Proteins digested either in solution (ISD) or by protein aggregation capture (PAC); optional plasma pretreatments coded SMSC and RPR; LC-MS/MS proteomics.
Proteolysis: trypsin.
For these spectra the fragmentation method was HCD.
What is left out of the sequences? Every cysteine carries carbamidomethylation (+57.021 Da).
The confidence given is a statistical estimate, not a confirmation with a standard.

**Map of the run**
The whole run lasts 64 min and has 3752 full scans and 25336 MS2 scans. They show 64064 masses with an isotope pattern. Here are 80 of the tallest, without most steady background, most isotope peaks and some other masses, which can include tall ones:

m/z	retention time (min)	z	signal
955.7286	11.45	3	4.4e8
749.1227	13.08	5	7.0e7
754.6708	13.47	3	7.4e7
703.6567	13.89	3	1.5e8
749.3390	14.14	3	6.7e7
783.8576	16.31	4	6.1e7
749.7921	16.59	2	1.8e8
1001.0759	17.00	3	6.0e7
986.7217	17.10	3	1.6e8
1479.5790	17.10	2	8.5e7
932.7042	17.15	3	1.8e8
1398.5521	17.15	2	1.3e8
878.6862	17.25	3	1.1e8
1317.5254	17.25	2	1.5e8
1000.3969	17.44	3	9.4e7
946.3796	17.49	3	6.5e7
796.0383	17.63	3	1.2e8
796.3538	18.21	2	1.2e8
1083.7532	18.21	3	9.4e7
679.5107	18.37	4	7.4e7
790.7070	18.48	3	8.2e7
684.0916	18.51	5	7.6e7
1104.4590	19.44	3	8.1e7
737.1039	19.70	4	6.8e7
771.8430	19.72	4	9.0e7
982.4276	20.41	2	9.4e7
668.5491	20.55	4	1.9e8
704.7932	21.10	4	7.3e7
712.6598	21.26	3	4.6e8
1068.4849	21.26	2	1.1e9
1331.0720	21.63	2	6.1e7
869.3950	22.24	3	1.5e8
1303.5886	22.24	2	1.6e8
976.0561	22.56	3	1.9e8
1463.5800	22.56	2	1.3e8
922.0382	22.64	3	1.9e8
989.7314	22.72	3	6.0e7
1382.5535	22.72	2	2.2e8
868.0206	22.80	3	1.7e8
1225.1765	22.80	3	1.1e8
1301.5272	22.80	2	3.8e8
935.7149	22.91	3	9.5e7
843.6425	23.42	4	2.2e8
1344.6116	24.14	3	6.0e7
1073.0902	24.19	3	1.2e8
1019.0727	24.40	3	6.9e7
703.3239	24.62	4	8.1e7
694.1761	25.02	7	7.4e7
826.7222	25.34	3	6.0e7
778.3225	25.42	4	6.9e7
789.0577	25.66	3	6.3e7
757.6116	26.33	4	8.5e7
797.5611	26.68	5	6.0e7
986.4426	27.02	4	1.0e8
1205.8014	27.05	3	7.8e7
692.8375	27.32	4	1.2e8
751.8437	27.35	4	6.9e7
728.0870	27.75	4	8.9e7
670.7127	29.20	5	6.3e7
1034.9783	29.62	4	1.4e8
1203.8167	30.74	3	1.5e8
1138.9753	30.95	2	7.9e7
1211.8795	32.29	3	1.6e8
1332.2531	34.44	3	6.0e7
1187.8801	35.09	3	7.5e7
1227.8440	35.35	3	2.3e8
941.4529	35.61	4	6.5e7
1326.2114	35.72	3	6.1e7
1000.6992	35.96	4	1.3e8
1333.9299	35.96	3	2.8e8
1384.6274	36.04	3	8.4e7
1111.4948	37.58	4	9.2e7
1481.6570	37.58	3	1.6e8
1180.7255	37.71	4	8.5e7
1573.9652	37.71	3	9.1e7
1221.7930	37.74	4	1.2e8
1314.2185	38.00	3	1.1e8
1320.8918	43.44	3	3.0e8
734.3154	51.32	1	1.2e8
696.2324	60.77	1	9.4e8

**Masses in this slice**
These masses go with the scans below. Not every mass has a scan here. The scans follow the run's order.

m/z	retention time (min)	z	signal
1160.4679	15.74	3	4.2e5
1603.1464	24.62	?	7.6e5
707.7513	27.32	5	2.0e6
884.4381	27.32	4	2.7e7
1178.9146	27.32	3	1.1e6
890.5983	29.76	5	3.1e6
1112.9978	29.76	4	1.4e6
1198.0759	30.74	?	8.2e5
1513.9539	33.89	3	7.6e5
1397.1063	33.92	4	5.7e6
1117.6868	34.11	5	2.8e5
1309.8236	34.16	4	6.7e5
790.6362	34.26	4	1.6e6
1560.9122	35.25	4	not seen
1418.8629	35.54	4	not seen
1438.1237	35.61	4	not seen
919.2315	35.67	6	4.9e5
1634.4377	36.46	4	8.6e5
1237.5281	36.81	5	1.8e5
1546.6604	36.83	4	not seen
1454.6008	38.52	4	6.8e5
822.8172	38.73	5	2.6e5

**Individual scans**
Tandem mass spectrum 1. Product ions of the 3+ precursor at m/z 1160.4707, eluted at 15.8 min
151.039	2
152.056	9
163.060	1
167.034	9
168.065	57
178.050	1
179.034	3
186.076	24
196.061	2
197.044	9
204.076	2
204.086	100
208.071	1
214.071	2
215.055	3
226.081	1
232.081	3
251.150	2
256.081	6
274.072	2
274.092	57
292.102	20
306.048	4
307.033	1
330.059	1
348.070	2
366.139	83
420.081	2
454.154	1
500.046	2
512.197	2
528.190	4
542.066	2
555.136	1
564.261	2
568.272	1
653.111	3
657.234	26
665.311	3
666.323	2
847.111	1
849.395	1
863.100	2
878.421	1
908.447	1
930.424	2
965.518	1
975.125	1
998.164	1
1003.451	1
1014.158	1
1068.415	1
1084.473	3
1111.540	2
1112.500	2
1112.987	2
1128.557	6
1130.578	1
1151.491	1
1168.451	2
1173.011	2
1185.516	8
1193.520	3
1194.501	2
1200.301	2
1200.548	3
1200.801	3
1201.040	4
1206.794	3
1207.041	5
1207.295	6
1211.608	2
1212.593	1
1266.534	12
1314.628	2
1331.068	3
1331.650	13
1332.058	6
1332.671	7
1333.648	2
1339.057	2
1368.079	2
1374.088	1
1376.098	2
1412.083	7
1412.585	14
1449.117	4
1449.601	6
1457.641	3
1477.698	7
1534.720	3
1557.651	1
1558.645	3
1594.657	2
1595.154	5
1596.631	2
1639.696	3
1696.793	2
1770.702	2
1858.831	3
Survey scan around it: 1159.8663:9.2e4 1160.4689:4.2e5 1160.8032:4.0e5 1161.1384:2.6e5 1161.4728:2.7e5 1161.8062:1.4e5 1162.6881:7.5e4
Top hit: IHN[Glycan:HexNAc4Hex5Fuc1NeuAc2]VTASDSGK [probable]
Annotation:
* 564.26 = y6
* 665.31 = y7
* 878.42 = y9
* 251.15 = b2
* 168.07 = ox HexNAc-2H2O
* 186.08 = ox HexNAc-H2O
* 204.09 = ox HexNAc
* 274.09 = ox NeuAc-H2O
* 292.10 = ox NeuAc
* 366.14 = ox HexHexNAc
* 512.20 = ox HexHexNAcFuc
* 528.19 = ox Hex2HexNAc
* 657.23 = ox HexHexNAcNeuAc
* 666.32 = Y1++
* 1128.56 = Y0
* 1331.65 = Y1
* 1477.70 = Y1+Fuc
* 1534.72 = Y2
* 1696.79 = Y3
* 1858.83 = Y4

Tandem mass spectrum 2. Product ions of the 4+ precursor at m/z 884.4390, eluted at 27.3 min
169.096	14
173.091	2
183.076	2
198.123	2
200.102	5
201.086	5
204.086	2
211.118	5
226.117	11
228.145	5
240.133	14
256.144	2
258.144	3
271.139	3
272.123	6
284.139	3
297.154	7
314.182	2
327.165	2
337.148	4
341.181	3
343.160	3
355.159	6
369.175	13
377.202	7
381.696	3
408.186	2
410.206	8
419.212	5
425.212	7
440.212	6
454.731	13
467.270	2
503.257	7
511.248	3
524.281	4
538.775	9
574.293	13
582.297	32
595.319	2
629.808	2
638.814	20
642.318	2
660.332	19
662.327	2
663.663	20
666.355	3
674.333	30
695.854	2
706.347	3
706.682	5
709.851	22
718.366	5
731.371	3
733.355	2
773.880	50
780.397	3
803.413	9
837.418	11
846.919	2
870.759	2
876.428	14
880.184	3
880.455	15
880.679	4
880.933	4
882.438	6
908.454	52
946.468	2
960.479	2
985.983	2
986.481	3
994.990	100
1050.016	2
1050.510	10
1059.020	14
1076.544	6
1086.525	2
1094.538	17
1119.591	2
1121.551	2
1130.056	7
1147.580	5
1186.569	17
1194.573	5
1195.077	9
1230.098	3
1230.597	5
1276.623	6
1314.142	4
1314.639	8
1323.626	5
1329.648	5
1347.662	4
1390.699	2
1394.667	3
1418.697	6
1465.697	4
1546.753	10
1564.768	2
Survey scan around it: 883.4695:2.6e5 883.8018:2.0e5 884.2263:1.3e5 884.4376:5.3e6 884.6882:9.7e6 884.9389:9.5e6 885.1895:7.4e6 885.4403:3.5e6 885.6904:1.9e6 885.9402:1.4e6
Top hit: ARPAADPTGAPAAEAAQPQAQVAAHPEQTAPWTEK [confident]
Annotation:
* 377.20 = y3
* 660.33 = y5
* 731.37 = y6
* 960.48 = y8
* 1186.57 = y10
* 1323.63 = y11
* 1394.67 = y12
* 1465.70 = y13
* 733.36 = y13++
* 1564.77 = y14
* 846.92 = y15++
* 882.44 = y16++
* 946.47 = y17++
* 994.99 = y18++
* 663.66 = y18+++
* 1059.02 = y19++
* 706.35 = y19+++
* 1094.54 = y20++
* 1130.06 = y21++
* 1194.57 = y22++
* 1230.10 = y23++
* 1314.14 = y25++
* 876.43 = y25+++
* 228.15 = b2
* 467.27 = b5
* 582.30 = b6
* 780.40 = b8
* 837.42 = b9
* 419.21 = b9++
* 908.45 = b10
* 454.73 = b10++
* 503.26 = b11++
* 1076.54 = b12
* 538.78 = b12++
* 1147.58 = b13
* 574.29 = b13++
* 1276.62 = b14
* 638.81 = b14++
* 1347.66 = b15
* 674.33 = b15++
* 1418.70 = b16
* 709.85 = b16++
* 1546.75 = b17
* 773.88 = b17++
* 985.98 = b21++
* 258.14 = y2-H2O
* 642.32 = y5-H2O
* 986.48 = y18-NH3++
* 1050.02 = y19-H2O++
* 1050.51 = y19-NH3++
* 1121.55 = y21-NH3++
* 211.12 = b2-NH3
* 381.70 = b8-H2O++
* 410.21 = b9-H2O++
* 629.81 = b14-H2O++
* 1329.65 = b15-H2O
* 880.46 = a10
* 1119.59 = a13
* 1390.70 = a16
* 880.18 = precursor-NH3++++
* 169.10 = int. PA
* 173.09 = int. TA
* 183.08 = int. AE-H2O
* 198.12 = int. QP-CO
* 200.10 = int. AQ
* 201.09 = int. AE
* 226.12 = int. QP
* 240.13 = int. PAA
* 256.14 = int. PW-CO
* 271.14 = int. AAQ
* 272.12 = int. AAE
* 284.14 = int. PW
* 297.15 = int. AQP
* 327.17 = int. PTGA
* 337.15 = int. PEQ-H2O
* 343.16 = int. AAEA
* 355.16 = int. PEQ
* 369.18 = int. PAAE
* 425.21 = int. AQPQ
* 440.21 = int. PAAEA
* 511.25 = int. PAAEAA
* 524.28 = int. PQAQV
* 595.32 = int. PQAQVA
* 706.68 = y19+++ isotope
* 1195.08 = y22++ isotope
* 1230.60 = y23++ isotope
* 1314.64 = y25++ isotope

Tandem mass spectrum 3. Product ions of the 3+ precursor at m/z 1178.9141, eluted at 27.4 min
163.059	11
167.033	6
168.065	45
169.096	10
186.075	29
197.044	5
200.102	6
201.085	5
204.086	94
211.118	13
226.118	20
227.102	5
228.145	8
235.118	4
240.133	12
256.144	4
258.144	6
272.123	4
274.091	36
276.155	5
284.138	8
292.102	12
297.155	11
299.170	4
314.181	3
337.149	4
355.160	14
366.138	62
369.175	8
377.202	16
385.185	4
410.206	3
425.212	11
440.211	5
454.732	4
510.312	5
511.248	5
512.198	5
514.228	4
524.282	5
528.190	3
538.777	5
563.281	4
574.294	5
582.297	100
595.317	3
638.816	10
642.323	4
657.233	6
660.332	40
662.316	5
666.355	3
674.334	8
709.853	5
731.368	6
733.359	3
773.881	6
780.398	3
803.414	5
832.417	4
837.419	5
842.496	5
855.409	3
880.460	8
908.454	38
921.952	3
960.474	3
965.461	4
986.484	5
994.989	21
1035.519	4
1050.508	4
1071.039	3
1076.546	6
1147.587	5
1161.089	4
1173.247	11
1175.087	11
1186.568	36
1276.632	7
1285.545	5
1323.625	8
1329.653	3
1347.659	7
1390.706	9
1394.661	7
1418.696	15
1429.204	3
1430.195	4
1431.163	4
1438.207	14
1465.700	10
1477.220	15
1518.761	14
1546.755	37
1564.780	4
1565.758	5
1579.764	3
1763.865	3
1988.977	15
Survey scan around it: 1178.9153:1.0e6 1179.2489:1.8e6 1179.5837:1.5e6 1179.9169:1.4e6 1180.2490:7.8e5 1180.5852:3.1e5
Same neutral mass as scan 2, at another charge and at about the same time. The peaks in common include scan 2's y8, y10, y11, y12, y13, y13++, y14 and y18++.
Top hit: ARPAADPTGAPAAEAAQPQAQVAAHPEQTAPWTEK [confident]
Annotation:
* 276.16 = y2
* 377.20 = y3
* 563.28 = y4
* 660.33 = y5
* 731.37 = y6
* 832.42 = y7
* 960.47 = y8
* 1186.57 = y10
* 1323.63 = y11
* 662.32 = y11++
* 1394.66 = y12
* 1465.70 = y13
* 733.36 = y13++
* 1564.78 = y14
* 1763.87 = y16
* 1988.98 = y18
* 994.99 = y18++
* 1477.22 = y29++
* 228.15 = b2
* 582.30 = b6
* 780.40 = b8
* 837.42 = b9
* 908.45 = b10
* 454.73 = b10++
* 1076.55 = b12
* 538.78 = b12++
* 1147.59 = b13
* 574.29 = b13++
* 1276.63 = b14
* 638.82 = b14++
* 1347.66 = b15
* 674.33 = b15++
* 1418.70 = b16
* 709.85 = b16++
* 1546.76 = b17
* 773.88 = b17++
* 921.95 = b20++
* 1035.52 = b22++
* 1071.04 = b23++
* 1175.09 = b25++
* 1438.21 = b30++
* 1579.76 = b32++
* 258.14 = y2-H2O
* 642.32 = y5-H2O
* 986.48 = y18-NH3++
* 1050.51 = y19-NH3++
* 211.12 = b2-NH3
* 410.21 = b9-H2O++
* 1329.65 = b15-H2O
* 1429.20 = b30-H2O++
* 880.46 = a10
* 1390.71 = a16
* 1518.76 = a17
* 1173.25 = precursor-NH3+++
* 169.10 = int. PA
* 200.10 = int. AQ
* 201.09 = int. AE
* 226.12 = int. QP
* 227.10 = int. PE
* 235.12 = int. HP
* 240.13 = int. PAA
* 256.14 = int. PW-CO
* 272.12 = int. AAE
* 284.14 = int. PW
* 297.16 = int. AQP
* 299.17 = int. AQV
* 337.15 = int. PEQ-H2O
* 355.16 = int. PEQ
* 369.18 = int. PAAE
* 385.19 = int. PWT
* 425.21 = int. AQPQ
* 440.21 = int. PAAEA
* 511.25 = int. PAAEAA
* 514.23 = int. PWTE
* 524.28 = int. PQAQV
* 595.32 = int. PQAQVA

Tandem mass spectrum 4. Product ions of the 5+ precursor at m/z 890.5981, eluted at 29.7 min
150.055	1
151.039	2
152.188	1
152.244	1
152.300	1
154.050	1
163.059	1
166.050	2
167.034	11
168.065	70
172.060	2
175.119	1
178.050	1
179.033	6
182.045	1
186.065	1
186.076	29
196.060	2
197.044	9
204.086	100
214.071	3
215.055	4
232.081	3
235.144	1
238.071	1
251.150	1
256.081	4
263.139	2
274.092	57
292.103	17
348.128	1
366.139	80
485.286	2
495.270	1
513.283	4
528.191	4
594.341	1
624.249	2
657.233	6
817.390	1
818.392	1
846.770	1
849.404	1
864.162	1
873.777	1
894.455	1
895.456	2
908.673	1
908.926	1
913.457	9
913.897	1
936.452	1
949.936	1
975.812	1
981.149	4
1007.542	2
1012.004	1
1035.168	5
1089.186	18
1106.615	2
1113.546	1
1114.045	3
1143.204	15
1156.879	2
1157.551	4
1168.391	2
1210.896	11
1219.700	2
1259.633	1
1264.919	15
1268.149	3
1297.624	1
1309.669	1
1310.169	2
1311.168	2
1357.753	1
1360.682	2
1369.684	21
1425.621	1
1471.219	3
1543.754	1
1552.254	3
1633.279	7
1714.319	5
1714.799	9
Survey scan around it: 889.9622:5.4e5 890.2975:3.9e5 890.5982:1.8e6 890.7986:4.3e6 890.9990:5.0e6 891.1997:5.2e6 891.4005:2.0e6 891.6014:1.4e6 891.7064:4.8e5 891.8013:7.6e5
Top hit: VYIHPFHLVIHN[Glycan:HexNAc4Hex5NeuAc1]ESTCEQLAK [probable]
Annotation:
* 849.40 = y7
* 936.45 = y8
* 1012.00 = y17++
* 263.14 = b2
* 513.28 = b4
* 894.46 = b7
* 1007.54 = b8
* 1106.62 = b9
* 1219.70 = b10
* 495.27 = b4-H2O
* 235.14 = a2
* 485.29 = a4
* 168.07 = ox HexNAc-2H2O
* 186.08 = ox HexNAc-H2O
* 204.09 = ox HexNAc
* 274.09 = ox NeuAc-H2O
* 292.10 = ox NeuAc
* 366.14 = ox HexHexNAc
* 528.19 = ox Hex2HexNAc
* 657.23 = ox HexHexNAcNeuAc
* 913.46 = Y1+++
* 981.15 = Y2+++
* 1035.17 = Y3+++
* 1089.19 = Y4+++
* 1143.20 = Y5+++
* 1268.15 = Y0++
* 1369.68 = Y1++
* 1471.22 = Y2++
* 1552.25 = Y3++
* 1633.28 = Y4++
* 1714.32 = Y5++
* 251.15 = int. IH
* 594.34 = int. PFHLV

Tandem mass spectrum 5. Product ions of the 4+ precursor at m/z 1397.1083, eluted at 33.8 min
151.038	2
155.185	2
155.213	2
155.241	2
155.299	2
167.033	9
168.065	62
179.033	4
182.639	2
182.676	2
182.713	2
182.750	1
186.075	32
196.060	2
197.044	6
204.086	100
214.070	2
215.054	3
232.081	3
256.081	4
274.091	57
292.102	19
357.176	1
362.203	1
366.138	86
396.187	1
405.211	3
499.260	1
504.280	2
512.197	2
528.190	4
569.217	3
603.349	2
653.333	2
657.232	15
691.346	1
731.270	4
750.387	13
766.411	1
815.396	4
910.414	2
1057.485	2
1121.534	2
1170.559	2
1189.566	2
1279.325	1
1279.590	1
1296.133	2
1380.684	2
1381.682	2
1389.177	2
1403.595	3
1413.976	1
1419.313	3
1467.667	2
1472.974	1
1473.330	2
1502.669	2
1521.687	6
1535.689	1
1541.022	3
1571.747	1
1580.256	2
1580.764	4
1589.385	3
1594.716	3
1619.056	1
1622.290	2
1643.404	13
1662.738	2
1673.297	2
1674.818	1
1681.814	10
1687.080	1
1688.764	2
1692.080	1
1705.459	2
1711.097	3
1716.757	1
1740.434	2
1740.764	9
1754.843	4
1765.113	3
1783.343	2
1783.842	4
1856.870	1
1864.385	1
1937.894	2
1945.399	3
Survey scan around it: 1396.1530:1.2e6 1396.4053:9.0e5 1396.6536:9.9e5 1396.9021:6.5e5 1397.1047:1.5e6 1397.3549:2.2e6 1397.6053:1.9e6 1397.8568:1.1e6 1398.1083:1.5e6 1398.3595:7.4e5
Top hit: YIQVVYLHNNN[Glycan:HexNAc5Hex6Fuc1NeuAc1]ISVVGSSDFCPPGHNTK as its M+1 isotope [probable]
Annotation:
* 362.20 = y3
* 499.26 = y4
* 653.33 = y6
* 750.39 = y7
* 910.41 = y8
* 1057.49 = y9
* 1403.60 = y13
* 1502.67 = y14
* 1688.76 = y16
* 405.21 = b3
* 504.28 = b4
* 603.35 = b5
* 766.41 = b6
* 1783.84 = y17-H2O
* 168.07 = ox HexNAc-2H2O
* 186.08 = ox HexNAc-H2O
* 204.09 = ox HexNAc
* 274.09 = ox NeuAc-H2O
* 292.10 = ox NeuAc
* 366.14 = ox HexHexNAc
* 512.20 = ox HexHexNAcFuc
* 528.19 = ox Hex2HexNAc
* 657.23 = ox HexHexNAcNeuAc
* 1121.53 = Y1+++
* 1580.26 = Y0++
* 1681.81 = Y1++
* 1754.84 = Y1+Fuc++
* 1783.34 = Y2++
* 1864.39 = Y3++
* 1945.40 = Y4++
* 1580.76 = Y0++ isotope

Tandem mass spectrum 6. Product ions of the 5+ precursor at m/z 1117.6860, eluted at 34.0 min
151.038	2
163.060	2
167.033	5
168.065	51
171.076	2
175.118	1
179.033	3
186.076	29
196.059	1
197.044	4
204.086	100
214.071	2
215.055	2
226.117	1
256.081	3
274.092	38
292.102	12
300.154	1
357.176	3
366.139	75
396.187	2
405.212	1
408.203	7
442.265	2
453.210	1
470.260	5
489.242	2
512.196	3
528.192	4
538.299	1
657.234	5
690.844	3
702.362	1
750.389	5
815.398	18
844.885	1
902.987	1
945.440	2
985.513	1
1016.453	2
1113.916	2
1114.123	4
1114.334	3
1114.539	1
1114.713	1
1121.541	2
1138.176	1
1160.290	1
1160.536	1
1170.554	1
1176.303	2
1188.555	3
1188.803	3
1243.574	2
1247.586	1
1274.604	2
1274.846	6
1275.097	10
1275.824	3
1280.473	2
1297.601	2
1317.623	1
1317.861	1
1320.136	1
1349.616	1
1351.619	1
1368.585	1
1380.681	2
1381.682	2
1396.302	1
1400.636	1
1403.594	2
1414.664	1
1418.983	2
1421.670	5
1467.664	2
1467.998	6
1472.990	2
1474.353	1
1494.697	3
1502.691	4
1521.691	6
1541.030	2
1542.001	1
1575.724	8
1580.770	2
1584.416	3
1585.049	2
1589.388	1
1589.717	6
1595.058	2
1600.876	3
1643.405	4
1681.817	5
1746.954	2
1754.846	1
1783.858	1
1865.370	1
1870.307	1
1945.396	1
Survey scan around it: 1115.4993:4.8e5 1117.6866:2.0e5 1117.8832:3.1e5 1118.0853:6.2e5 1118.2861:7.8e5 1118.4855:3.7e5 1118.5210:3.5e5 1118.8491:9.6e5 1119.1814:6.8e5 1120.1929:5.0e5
Top hit: none found

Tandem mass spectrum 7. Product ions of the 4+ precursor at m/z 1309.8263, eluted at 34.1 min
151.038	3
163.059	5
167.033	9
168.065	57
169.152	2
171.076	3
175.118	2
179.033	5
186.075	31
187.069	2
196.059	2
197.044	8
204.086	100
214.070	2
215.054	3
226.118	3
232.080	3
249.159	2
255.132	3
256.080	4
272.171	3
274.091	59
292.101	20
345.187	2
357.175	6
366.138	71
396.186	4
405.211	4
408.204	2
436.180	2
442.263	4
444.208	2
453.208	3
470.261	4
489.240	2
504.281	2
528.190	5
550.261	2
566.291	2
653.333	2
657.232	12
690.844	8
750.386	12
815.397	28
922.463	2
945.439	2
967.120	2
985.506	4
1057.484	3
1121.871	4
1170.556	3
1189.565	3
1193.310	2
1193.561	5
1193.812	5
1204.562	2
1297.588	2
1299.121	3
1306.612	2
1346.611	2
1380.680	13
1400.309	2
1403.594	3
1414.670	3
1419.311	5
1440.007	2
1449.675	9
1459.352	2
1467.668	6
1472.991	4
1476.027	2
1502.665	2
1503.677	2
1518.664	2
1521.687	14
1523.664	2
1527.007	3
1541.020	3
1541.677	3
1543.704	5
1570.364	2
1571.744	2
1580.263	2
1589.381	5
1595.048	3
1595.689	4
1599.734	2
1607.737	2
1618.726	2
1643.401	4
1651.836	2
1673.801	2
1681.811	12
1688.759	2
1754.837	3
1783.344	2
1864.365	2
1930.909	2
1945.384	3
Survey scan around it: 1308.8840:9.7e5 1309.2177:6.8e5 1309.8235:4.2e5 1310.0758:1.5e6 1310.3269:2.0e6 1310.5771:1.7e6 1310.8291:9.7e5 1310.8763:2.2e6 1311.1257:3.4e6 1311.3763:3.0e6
Top hit: YIQVVYLHNNNISVVGSSDFCPPGHNTK with an N-glycan of about 2077 Da, composition not settled [probable]
Annotation:
* 653.33 = y6
* 750.39 = y7
* 1057.48 = y9
* 1403.59 = y13
* 1502.67 = y14
* 1688.76 = y16
* 405.21 = b3
* 504.28 = b4
* 985.51 = b18-H2O++
* 249.16 = a2
* 168.07 = ox HexNAc-2H2O
* 186.08 = ox HexNAc-H2O
* 204.09 = ox HexNAc
* 366.14 = ox HexHexNAc
* 528.19 = ox Hex2HexNAc
* 1580.26 = Y0++
* 1681.81 = Y1++
* 1754.84 = Y1+Fuc++
* 1783.34 = Y2++
* 1864.37 = Y3++
* 1945.38 = Y4++
* 1503.68 = y14 isotope

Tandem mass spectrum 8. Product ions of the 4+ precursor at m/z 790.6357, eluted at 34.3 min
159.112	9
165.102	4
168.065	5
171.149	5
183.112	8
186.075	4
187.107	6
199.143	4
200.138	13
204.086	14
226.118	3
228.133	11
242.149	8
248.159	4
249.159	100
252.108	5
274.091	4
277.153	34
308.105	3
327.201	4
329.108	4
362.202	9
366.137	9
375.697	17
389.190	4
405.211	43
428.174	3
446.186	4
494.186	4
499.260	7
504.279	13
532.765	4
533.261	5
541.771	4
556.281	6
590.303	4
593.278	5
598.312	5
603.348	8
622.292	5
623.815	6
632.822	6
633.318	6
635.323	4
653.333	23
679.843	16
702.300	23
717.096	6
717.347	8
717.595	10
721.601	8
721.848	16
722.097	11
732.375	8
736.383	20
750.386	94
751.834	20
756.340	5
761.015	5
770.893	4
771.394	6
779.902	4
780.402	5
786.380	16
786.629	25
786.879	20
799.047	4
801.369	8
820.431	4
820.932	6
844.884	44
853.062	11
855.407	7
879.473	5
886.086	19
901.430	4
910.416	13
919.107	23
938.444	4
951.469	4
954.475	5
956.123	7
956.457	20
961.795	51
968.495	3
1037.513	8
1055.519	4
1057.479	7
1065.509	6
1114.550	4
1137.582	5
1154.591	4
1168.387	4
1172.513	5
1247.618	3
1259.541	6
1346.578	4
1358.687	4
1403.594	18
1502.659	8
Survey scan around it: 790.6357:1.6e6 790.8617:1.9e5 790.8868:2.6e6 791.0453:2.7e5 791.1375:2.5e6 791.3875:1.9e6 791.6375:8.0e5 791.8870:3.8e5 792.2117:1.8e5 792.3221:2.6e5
Top hit: YIQVVYLHNNNISVVGSSDFCPPGHNTK [confident]
Annotation:
* 248.16 = y2
* 362.20 = y3
* 499.26 = y4
* 556.28 = y5
* 653.33 = y6
* 750.39 = y7
* 375.70 = y7++
* 910.42 = y8
* 1057.48 = y9
* 1172.51 = y10
* 1259.54 = y11
* 1346.58 = y12
* 1403.59 = y13
* 702.30 = y13++
* 1502.66 = y14
* 751.83 = y14++
* 801.37 = y15++
* 844.88 = y16++
* 901.43 = y17++
* 761.02 = y21+++
* 853.06 = y23+++
* 886.09 = y24+++
* 919.11 = y25+++
* 961.80 = y26+++
* 721.60 = y26++++
* 277.15 = b2
* 405.21 = b3
* 504.28 = b4
* 603.35 = b5
* 1358.69 = b11
* 679.84 = b11++
* 736.38 = b12++
* 779.90 = b13++
* 635.32 = y6-H2O
* 732.38 = y7-H2O
* 770.89 = b13-H2O++
* 771.39 = b13-NH3++
* 820.43 = b14-H2O++
* 249.16 = a2
* 786.38 = precursor-NH3++++
* 159.11 = int. SV-CO
* 171.15 = int. VV-CO
* 187.11 = int. SV
* 199.14 = int. VV
* 200.14 = int. QV-CO
* 228.13 = int. QV
* 242.15 = int. IQ
* 252.11 = int. HN
* 308.11 = int. FC
* 327.20 = int. QVV
* 389.19 = int. PPGH
* 721.85 = y26++++ isotope
* 722.10 = y26++++ 2nd isotope
* 780.40 = b13++ isotope
* 786.63 = precursor-NH3++++ isotope
* 786.88 = precursor-NH3++++ 2nd isotope
* 820.93 = b14-H2O++ isotope

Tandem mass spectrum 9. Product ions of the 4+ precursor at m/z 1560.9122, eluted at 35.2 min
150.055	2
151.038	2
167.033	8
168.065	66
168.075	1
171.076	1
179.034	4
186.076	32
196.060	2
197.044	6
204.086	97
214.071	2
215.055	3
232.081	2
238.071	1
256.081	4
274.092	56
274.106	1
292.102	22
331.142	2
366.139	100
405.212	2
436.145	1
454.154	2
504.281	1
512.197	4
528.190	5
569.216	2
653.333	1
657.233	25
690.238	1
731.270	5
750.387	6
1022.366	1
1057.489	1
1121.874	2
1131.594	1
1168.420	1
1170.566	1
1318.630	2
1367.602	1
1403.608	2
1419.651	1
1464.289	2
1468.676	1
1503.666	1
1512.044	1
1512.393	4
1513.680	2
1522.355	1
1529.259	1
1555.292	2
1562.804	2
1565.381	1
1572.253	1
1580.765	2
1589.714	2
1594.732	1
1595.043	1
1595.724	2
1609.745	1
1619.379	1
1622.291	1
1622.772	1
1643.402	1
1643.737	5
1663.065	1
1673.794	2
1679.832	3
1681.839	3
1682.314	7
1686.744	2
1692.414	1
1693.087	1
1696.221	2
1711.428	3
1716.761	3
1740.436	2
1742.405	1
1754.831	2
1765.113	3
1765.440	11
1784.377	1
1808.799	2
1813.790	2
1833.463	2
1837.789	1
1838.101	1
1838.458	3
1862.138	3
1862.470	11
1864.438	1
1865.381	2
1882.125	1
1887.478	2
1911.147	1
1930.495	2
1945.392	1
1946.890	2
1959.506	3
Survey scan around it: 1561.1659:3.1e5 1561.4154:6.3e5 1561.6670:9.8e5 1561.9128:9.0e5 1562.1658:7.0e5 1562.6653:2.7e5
Top hit: YIQVVYLHNNN[Glycan:HexNAc6Hex7Fuc1NeuAc2]ISVVGSSDFCPPGHNTK [probable]
Annotation:
* 653.33 = y6
* 750.39 = y7
* 1057.49 = y9
* 1403.61 = y13
* 405.21 = b3
* 504.28 = b4
* 168.07 = ox HexNAc-2H2O
* 186.08 = ox HexNAc-H2O
* 204.09 = ox HexNAc
* 274.09 = ox NeuAc-H2O
* 292.10 = ox NeuAc
* 366.14 = ox HexHexNAc
* 512.20 = ox HexHexNAcFuc
* 528.19 = ox Hex2HexNAc
* 657.23 = ox HexHexNAcNeuAc
* 1754.83 = Y1+Fuc++
* 1945.39 = Y4++

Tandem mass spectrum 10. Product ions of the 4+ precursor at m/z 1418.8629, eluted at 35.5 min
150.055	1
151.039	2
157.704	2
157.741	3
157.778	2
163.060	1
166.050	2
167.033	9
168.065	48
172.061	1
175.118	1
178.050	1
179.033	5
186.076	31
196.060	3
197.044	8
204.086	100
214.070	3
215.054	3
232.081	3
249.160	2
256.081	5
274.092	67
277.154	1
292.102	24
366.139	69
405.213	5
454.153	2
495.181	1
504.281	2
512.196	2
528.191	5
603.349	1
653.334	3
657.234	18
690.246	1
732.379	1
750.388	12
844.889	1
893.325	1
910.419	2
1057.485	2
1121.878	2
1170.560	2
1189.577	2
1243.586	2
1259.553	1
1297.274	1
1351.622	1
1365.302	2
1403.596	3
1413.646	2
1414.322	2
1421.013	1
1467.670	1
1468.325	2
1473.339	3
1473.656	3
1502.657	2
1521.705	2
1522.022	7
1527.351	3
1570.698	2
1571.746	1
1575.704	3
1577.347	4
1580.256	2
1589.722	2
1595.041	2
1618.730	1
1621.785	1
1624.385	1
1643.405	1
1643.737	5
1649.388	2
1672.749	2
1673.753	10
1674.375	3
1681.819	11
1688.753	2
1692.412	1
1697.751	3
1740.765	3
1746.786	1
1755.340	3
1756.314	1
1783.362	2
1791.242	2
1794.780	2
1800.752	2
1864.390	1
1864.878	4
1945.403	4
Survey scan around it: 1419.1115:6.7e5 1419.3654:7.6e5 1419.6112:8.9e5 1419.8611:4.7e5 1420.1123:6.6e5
Top hit: YIQVVYLHNNN[Glycan:HexNAc4Hex6Fuc1NeuAc2]ISVVGSSDFCPPGHNTK [probable]
Annotation:
* 653.33 = y6
* 750.39 = y7
* 910.42 = y8
* 1057.49 = y9
* 1259.55 = y11
* 1403.60 = y13
* 1502.66 = y14
* 1688.75 = y16
* 844.89 = y16++
* 277.15 = b2
* 405.21 = b3
* 504.28 = b4
* 603.35 = b5
* 732.38 = y7-H2O
* 249.16 = a2
* 168.07 = ox HexNAc-2H2O
* 186.08 = ox HexNAc-H2O
* 204.09 = ox HexNAc
* 274.09 = ox NeuAc-H2O
* 292.10 = ox NeuAc
* 366.14 = ox HexHexNAc
* 512.20 = ox HexHexNAcFuc
* 528.19 = ox Hex2HexNAc
* 657.23 = ox HexHexNAcNeuAc
* 1297.27 = Y4+++
* 1580.26 = Y0++
* 1681.82 = Y1++
* 1945.40 = Y4++

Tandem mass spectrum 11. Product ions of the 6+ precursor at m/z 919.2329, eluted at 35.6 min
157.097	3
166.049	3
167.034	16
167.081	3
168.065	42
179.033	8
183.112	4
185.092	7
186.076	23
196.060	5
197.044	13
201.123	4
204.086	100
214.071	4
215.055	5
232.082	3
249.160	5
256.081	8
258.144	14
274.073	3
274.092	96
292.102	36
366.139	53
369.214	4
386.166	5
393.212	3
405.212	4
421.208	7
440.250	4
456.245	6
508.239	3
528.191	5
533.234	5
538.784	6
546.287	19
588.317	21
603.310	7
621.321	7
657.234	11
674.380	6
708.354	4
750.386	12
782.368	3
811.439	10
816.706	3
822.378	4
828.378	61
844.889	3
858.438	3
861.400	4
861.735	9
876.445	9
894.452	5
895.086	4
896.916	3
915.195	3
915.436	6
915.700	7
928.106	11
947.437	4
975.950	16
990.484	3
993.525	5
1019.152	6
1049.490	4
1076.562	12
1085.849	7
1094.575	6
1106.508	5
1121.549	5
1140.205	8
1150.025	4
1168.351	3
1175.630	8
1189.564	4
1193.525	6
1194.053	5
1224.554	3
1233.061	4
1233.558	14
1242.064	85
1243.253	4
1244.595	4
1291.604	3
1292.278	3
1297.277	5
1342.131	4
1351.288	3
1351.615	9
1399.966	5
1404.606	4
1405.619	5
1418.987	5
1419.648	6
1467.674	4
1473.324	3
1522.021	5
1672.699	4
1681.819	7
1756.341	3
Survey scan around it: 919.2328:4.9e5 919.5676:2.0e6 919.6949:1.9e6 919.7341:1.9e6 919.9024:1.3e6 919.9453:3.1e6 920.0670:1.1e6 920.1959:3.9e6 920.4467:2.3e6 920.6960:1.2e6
Top hit: unassigned

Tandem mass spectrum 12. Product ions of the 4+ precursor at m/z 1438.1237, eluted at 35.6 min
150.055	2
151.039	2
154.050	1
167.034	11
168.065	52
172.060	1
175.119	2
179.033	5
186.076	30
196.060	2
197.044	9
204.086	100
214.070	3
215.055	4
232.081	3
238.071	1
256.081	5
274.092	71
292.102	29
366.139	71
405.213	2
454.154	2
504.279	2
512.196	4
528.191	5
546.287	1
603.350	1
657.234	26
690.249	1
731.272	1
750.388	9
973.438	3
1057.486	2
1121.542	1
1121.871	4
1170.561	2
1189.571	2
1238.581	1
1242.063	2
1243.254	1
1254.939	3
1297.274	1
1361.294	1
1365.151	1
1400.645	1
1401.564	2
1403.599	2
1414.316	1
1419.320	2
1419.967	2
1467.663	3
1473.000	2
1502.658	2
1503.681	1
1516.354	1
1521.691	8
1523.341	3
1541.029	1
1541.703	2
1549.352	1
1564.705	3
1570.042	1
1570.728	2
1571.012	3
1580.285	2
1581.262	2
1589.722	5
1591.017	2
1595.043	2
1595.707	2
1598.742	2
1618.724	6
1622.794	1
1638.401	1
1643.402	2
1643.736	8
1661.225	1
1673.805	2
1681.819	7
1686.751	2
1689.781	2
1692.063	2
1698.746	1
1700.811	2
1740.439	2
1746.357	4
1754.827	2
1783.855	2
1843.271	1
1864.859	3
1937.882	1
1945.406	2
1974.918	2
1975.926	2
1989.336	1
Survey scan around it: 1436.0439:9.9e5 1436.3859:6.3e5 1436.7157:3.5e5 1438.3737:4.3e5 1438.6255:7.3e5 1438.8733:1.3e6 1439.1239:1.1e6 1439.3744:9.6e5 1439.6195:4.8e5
Top hit: YIQVVYLHNNNISVVGSSDFCPPGHNTK, glycosylated (about 2588 Da of glycan, composition uncertain), taking the precursor as the M+2 isotope peak [probable]
Annotation:
* 750.39 = y7
* 1057.49 = y9
* 1403.60 = y13
* 1502.66 = y14
* 405.21 = b3
* 504.28 = b4
* 603.35 = b5
* 1783.86 = y17-H2O
* 168.07 = ox HexNAc-2H2O
* 186.08 = ox HexNAc-H2O
* 204.09 = ox HexNAc
* 366.14 = ox HexHexNAc
* 512.20 = ox HexHexNAcFuc
* 528.19 = ox Hex2HexNAc
* 1121.54 = Y1+++
* 1243.25 = Y3+++
* 1297.27 = Y4+++
* 1681.82 = Y1++
* 1754.83 = Y1+Fuc++
* 1945.41 = Y4++
* 1121.87 = Y1+++ isotope

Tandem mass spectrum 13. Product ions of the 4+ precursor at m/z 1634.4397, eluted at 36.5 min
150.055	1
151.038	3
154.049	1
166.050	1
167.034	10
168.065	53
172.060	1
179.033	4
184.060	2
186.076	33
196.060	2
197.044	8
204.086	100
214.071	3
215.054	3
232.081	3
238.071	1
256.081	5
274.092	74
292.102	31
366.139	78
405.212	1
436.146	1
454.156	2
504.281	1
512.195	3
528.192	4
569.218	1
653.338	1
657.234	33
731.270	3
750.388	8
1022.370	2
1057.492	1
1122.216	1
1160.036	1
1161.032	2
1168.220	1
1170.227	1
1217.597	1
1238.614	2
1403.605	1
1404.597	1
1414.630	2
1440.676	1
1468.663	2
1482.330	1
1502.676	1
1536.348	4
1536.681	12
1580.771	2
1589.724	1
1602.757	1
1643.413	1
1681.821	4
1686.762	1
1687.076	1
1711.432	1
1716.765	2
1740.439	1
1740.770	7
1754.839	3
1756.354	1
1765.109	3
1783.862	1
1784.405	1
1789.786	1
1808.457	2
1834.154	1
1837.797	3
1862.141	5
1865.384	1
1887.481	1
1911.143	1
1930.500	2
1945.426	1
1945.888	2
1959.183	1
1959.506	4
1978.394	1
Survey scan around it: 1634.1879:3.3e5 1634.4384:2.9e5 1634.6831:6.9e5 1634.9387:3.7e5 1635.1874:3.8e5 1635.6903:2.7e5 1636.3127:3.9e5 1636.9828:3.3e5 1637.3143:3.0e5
Top hit: YIQVVYLHNNNISVVGSSDFCPPGHNTK plus an N-glycan near 3373 Da; its composition is open, taking the precursor as the M+2 isotope peak [probable]
Annotation:
* 653.34 = y6
* 750.39 = y7
* 1057.49 = y9
* 1403.61 = y13
* 1502.68 = y14
* 405.21 = b3
* 504.28 = b4
* 1783.86 = y17-H2O
* 168.07 = ox HexNAc-2H2O
* 186.08 = ox HexNAc-H2O
* 204.09 = ox HexNAc
* 274.09 = ox NeuAc-H2O
* 292.10 = ox NeuAc
* 366.14 = ox HexHexNAc
* 512.20 = ox HexHexNAcFuc
* 528.19 = ox Hex2HexNAc
* 657.23 = ox HexHexNAcNeuAc
* 1170.23 = Y1+Fuc+++
* 1681.82 = Y1++
* 1754.84 = Y1+Fuc++
* 1945.43 = Y4++
* 1404.60 = y13 isotope

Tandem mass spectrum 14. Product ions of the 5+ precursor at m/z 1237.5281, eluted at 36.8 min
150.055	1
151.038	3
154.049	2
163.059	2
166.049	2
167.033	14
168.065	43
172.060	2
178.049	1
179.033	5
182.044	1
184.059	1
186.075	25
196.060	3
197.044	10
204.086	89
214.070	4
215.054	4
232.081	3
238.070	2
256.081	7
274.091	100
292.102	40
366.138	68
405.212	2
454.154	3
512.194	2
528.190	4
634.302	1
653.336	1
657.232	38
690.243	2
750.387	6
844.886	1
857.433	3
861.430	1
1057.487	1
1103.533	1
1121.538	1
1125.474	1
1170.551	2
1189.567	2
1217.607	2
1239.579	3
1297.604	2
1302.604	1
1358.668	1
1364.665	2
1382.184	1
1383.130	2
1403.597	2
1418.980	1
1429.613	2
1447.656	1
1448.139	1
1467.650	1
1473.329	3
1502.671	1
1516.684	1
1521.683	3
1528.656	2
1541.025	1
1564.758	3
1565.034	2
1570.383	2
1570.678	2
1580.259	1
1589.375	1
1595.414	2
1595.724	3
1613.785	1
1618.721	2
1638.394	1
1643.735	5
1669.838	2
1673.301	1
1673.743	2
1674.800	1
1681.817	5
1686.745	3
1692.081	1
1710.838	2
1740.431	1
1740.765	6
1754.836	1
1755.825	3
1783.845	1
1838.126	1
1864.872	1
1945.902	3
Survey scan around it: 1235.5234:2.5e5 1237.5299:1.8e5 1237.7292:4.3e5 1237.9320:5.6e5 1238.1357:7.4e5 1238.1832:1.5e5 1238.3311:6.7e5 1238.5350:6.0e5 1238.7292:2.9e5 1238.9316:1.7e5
Top hit: YIQVVYLHNNNISVVGSSDFCPPGHNTK, glycosylated (about 3024 Da of glycan, composition uncertain) [probable]
Annotation:
* 653.34 = y6
* 750.39 = y7
* 1057.49 = y9
* 1403.60 = y13
* 1502.67 = y14
* 844.89 = y16++
* 405.21 = b3
* 1358.67 = b11
* 1783.85 = y17-H2O
* 168.07 = ox HexNAc-2H2O
* 186.08 = ox HexNAc-H2O
* 204.09 = ox HexNAc
* 274.09 = ox NeuAc-H2O
* 292.10 = ox NeuAc
* 366.14 = ox HexHexNAc
* 512.19 = ox HexHexNAcFuc
* 528.19 = ox Hex2HexNAc
* 657.23 = ox HexHexNAcNeuAc
* 1121.54 = Y1+++
* 1580.26 = Y0++
* 1681.82 = Y1++
* 1754.84 = Y1+Fuc++

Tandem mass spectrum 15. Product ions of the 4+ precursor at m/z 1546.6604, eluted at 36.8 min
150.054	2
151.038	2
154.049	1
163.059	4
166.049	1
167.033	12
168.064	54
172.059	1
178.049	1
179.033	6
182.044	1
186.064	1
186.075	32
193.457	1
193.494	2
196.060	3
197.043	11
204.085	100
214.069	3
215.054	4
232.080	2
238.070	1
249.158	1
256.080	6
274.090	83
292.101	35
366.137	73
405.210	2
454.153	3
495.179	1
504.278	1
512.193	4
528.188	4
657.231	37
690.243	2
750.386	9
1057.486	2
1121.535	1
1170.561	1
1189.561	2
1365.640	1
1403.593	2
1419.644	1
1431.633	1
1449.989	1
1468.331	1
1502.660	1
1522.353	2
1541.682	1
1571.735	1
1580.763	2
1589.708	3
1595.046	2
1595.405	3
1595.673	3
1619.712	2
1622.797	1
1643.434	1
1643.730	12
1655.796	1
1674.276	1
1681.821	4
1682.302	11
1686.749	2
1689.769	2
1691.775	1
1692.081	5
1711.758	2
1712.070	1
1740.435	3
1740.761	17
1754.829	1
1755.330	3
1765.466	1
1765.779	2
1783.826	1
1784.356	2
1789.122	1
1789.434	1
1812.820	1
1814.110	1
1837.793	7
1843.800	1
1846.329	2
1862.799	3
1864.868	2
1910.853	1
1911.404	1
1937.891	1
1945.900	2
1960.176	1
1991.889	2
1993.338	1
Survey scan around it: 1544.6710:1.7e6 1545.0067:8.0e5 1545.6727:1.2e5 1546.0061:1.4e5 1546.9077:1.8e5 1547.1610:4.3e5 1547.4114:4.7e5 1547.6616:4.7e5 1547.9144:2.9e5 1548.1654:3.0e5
Top hit: YIQVVYLHNNNISVVGSSDFCPPGHNTK, glycosylated (about 3024 Da of glycan, composition uncertain) [probable]
Annotation:
* 750.39 = y7
* 1057.49 = y9
* 1403.59 = y13
* 1502.66 = y14
* 405.21 = b3
* 504.28 = b4
* 1783.83 = y17-H2O
* 249.16 = a2
* 168.06 = ox HexNAc-2H2O
* 186.08 = ox HexNAc-H2O
* 204.09 = ox HexNAc
* 274.09 = ox NeuAc-H2O
* 292.10 = ox NeuAc
* 366.14 = ox HexHexNAc
* 512.19 = ox HexHexNAcFuc
* 528.19 = ox Hex2HexNAc
* 657.23 = ox HexHexNAcNeuAc
* 1121.54 = Y1+++
* 1754.83 = Y1+Fuc++
* 1755.33 = Y1+Fuc++ isotope

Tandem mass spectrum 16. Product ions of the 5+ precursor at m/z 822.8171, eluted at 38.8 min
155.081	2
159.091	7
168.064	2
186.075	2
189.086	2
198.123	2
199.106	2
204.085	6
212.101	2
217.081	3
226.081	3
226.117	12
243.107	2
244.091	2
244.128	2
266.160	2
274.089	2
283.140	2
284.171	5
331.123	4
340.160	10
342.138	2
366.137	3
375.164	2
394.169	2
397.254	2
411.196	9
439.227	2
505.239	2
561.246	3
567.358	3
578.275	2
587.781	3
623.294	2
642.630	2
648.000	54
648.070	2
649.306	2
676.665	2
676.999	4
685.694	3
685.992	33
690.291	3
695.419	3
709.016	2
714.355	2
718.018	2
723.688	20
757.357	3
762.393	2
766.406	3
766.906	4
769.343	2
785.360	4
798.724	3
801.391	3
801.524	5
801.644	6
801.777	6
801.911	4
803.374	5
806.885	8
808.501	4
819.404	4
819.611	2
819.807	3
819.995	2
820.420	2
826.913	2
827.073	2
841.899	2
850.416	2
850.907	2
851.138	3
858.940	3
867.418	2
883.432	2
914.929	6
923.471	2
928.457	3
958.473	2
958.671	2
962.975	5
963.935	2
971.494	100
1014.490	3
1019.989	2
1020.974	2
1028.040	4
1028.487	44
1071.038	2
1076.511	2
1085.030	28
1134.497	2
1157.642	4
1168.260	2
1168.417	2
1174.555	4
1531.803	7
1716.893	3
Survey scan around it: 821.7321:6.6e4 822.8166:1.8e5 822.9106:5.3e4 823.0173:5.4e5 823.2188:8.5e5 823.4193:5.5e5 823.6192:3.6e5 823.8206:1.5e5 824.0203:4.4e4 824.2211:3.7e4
Top hit: STDKEEIKDQPQNVSENLLPQNAPNYWYLQGLIHK [confident]
Annotation:
* 284.17 = y2
* 397.25 = y3
* 567.36 = y5
* 695.42 = y6
* 808.50 = y7
* 1157.64 = y9
* 1531.80 = y12
* 766.41 = y12++
* 801.91 = y13++
* 1716.89 = y14
* 858.94 = y14++
* 971.49 = y16++
* 648.00 = y16+++
* 1028.04 = y17++
* 685.69 = y17+++
* 189.09 = b2
* 561.25 = b5
* 690.29 = b6
* 803.37 = b7
* 1174.56 = b10
* 587.78 = b10++
* 757.36 = b13++
* 505.24 = b13+++
* 806.89 = b14++
* 850.42 = b15++
* 914.93 = b16++
* 1028.49 = b18++
* 685.99 = b18+++
* 1085.03 = b19++
* 723.69 = b19+++
* 798.72 = b21+++
* 266.16 = y2-H2O
* 962.98 = y16-NH3++
* 785.36 = b7-H2O
* 841.90 = b15-NH3++
* 1019.99 = b18-NH3++
* 1076.51 = b19-NH3++
* 819.40 = precursor-NH3^5
* 198.12 = int. QP-CO
* 212.10 = int. PN
* 217.08 = int. TD
* 226.12 = int. QP
* 243.11 = int. QN
* 244.09 = int. DQ
* 244.13 = int. DK
* 283.14 = int. NAP
* 331.12 = int. SEN
* 340.16 = int. PQN
* 375.16 = int. PNY
* 411.20 = int. PQNA
* 439.23 = int. PQNV
* 159.09 = immonium W
* 766.91 = y12++ isotope
* 819.61 = precursor-NH3^5 isotope
* 819.81 = precursor-NH3^5 2nd isotope

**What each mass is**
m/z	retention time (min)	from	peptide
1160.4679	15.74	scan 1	IHN[Glycan:HexNAc4Hex5Fuc1NeuAc2]VTASDSGK
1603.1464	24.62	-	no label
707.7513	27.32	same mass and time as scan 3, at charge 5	ARPAADPTGAPAAEAAQPQAQVAAHPEQTAPWTEK
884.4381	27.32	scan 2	ARPAADPTGAPAAEAAQPQAQVAAHPEQTAPWTEK
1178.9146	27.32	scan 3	ARPAADPTGAPAAEAAQPQAQVAAHPEQTAPWTEK
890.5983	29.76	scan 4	VYIHPFHLVIHN[Glycan:HexNAc4Hex5NeuAc1]ESTCEQLAK
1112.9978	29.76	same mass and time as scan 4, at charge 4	VYIHPFHLVIHN[Glycan:HexNAc4Hex5NeuAc1]ESTCEQLAK
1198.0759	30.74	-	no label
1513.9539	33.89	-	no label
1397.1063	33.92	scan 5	YIQVVYLHNNN[Glycan:HexNAc5Hex6Fuc1NeuAc1]ISVVGSSDFCPPGHNTK as its M+1 isotope
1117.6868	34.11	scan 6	no label
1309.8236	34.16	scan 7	YIQVVYLHNNNISVVGSSDFCPPGHNTK plus an N-glycan near 2077 Da; its composition is open
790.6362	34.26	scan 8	YIQVVYLHNNNISVVGSSDFCPPGHNTK
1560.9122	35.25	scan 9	YIQVVYLHNNN[Glycan:HexNAc6Hex7Fuc1NeuAc2]ISVVGSSDFCPPGHNTK
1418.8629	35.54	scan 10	YIQVVYLHNNN[Glycan:HexNAc4Hex6Fuc1NeuAc2]ISVVGSSDFCPPGHNTK
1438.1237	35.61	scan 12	YIQVVYLHNNNISVVGSSDFCPPGHNTK plus an N-glycan near 2588 Da; its composition is open, taking the precursor as the M+2 isotope peak
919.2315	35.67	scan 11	no label
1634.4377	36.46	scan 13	YIQVVYLHNNNISVVGSSDFCPPGHNTK carrying about 3373 Da of N-glycan of unsettled composition, taking the precursor as the M+2 isotope peak
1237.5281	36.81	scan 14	YIQVVYLHNNNISVVGSSDFCPPGHNTK carrying about 3024 Da of N-glycan of unsettled composition
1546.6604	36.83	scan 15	YIQVVYLHNNNISVVGSSDFCPPGHNTK with an N-glycan of about 3024 Da, composition not settled
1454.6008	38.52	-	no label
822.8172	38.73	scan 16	STDKEEIKDQPQNVSENLLPQNAPNYWYLQGLIHK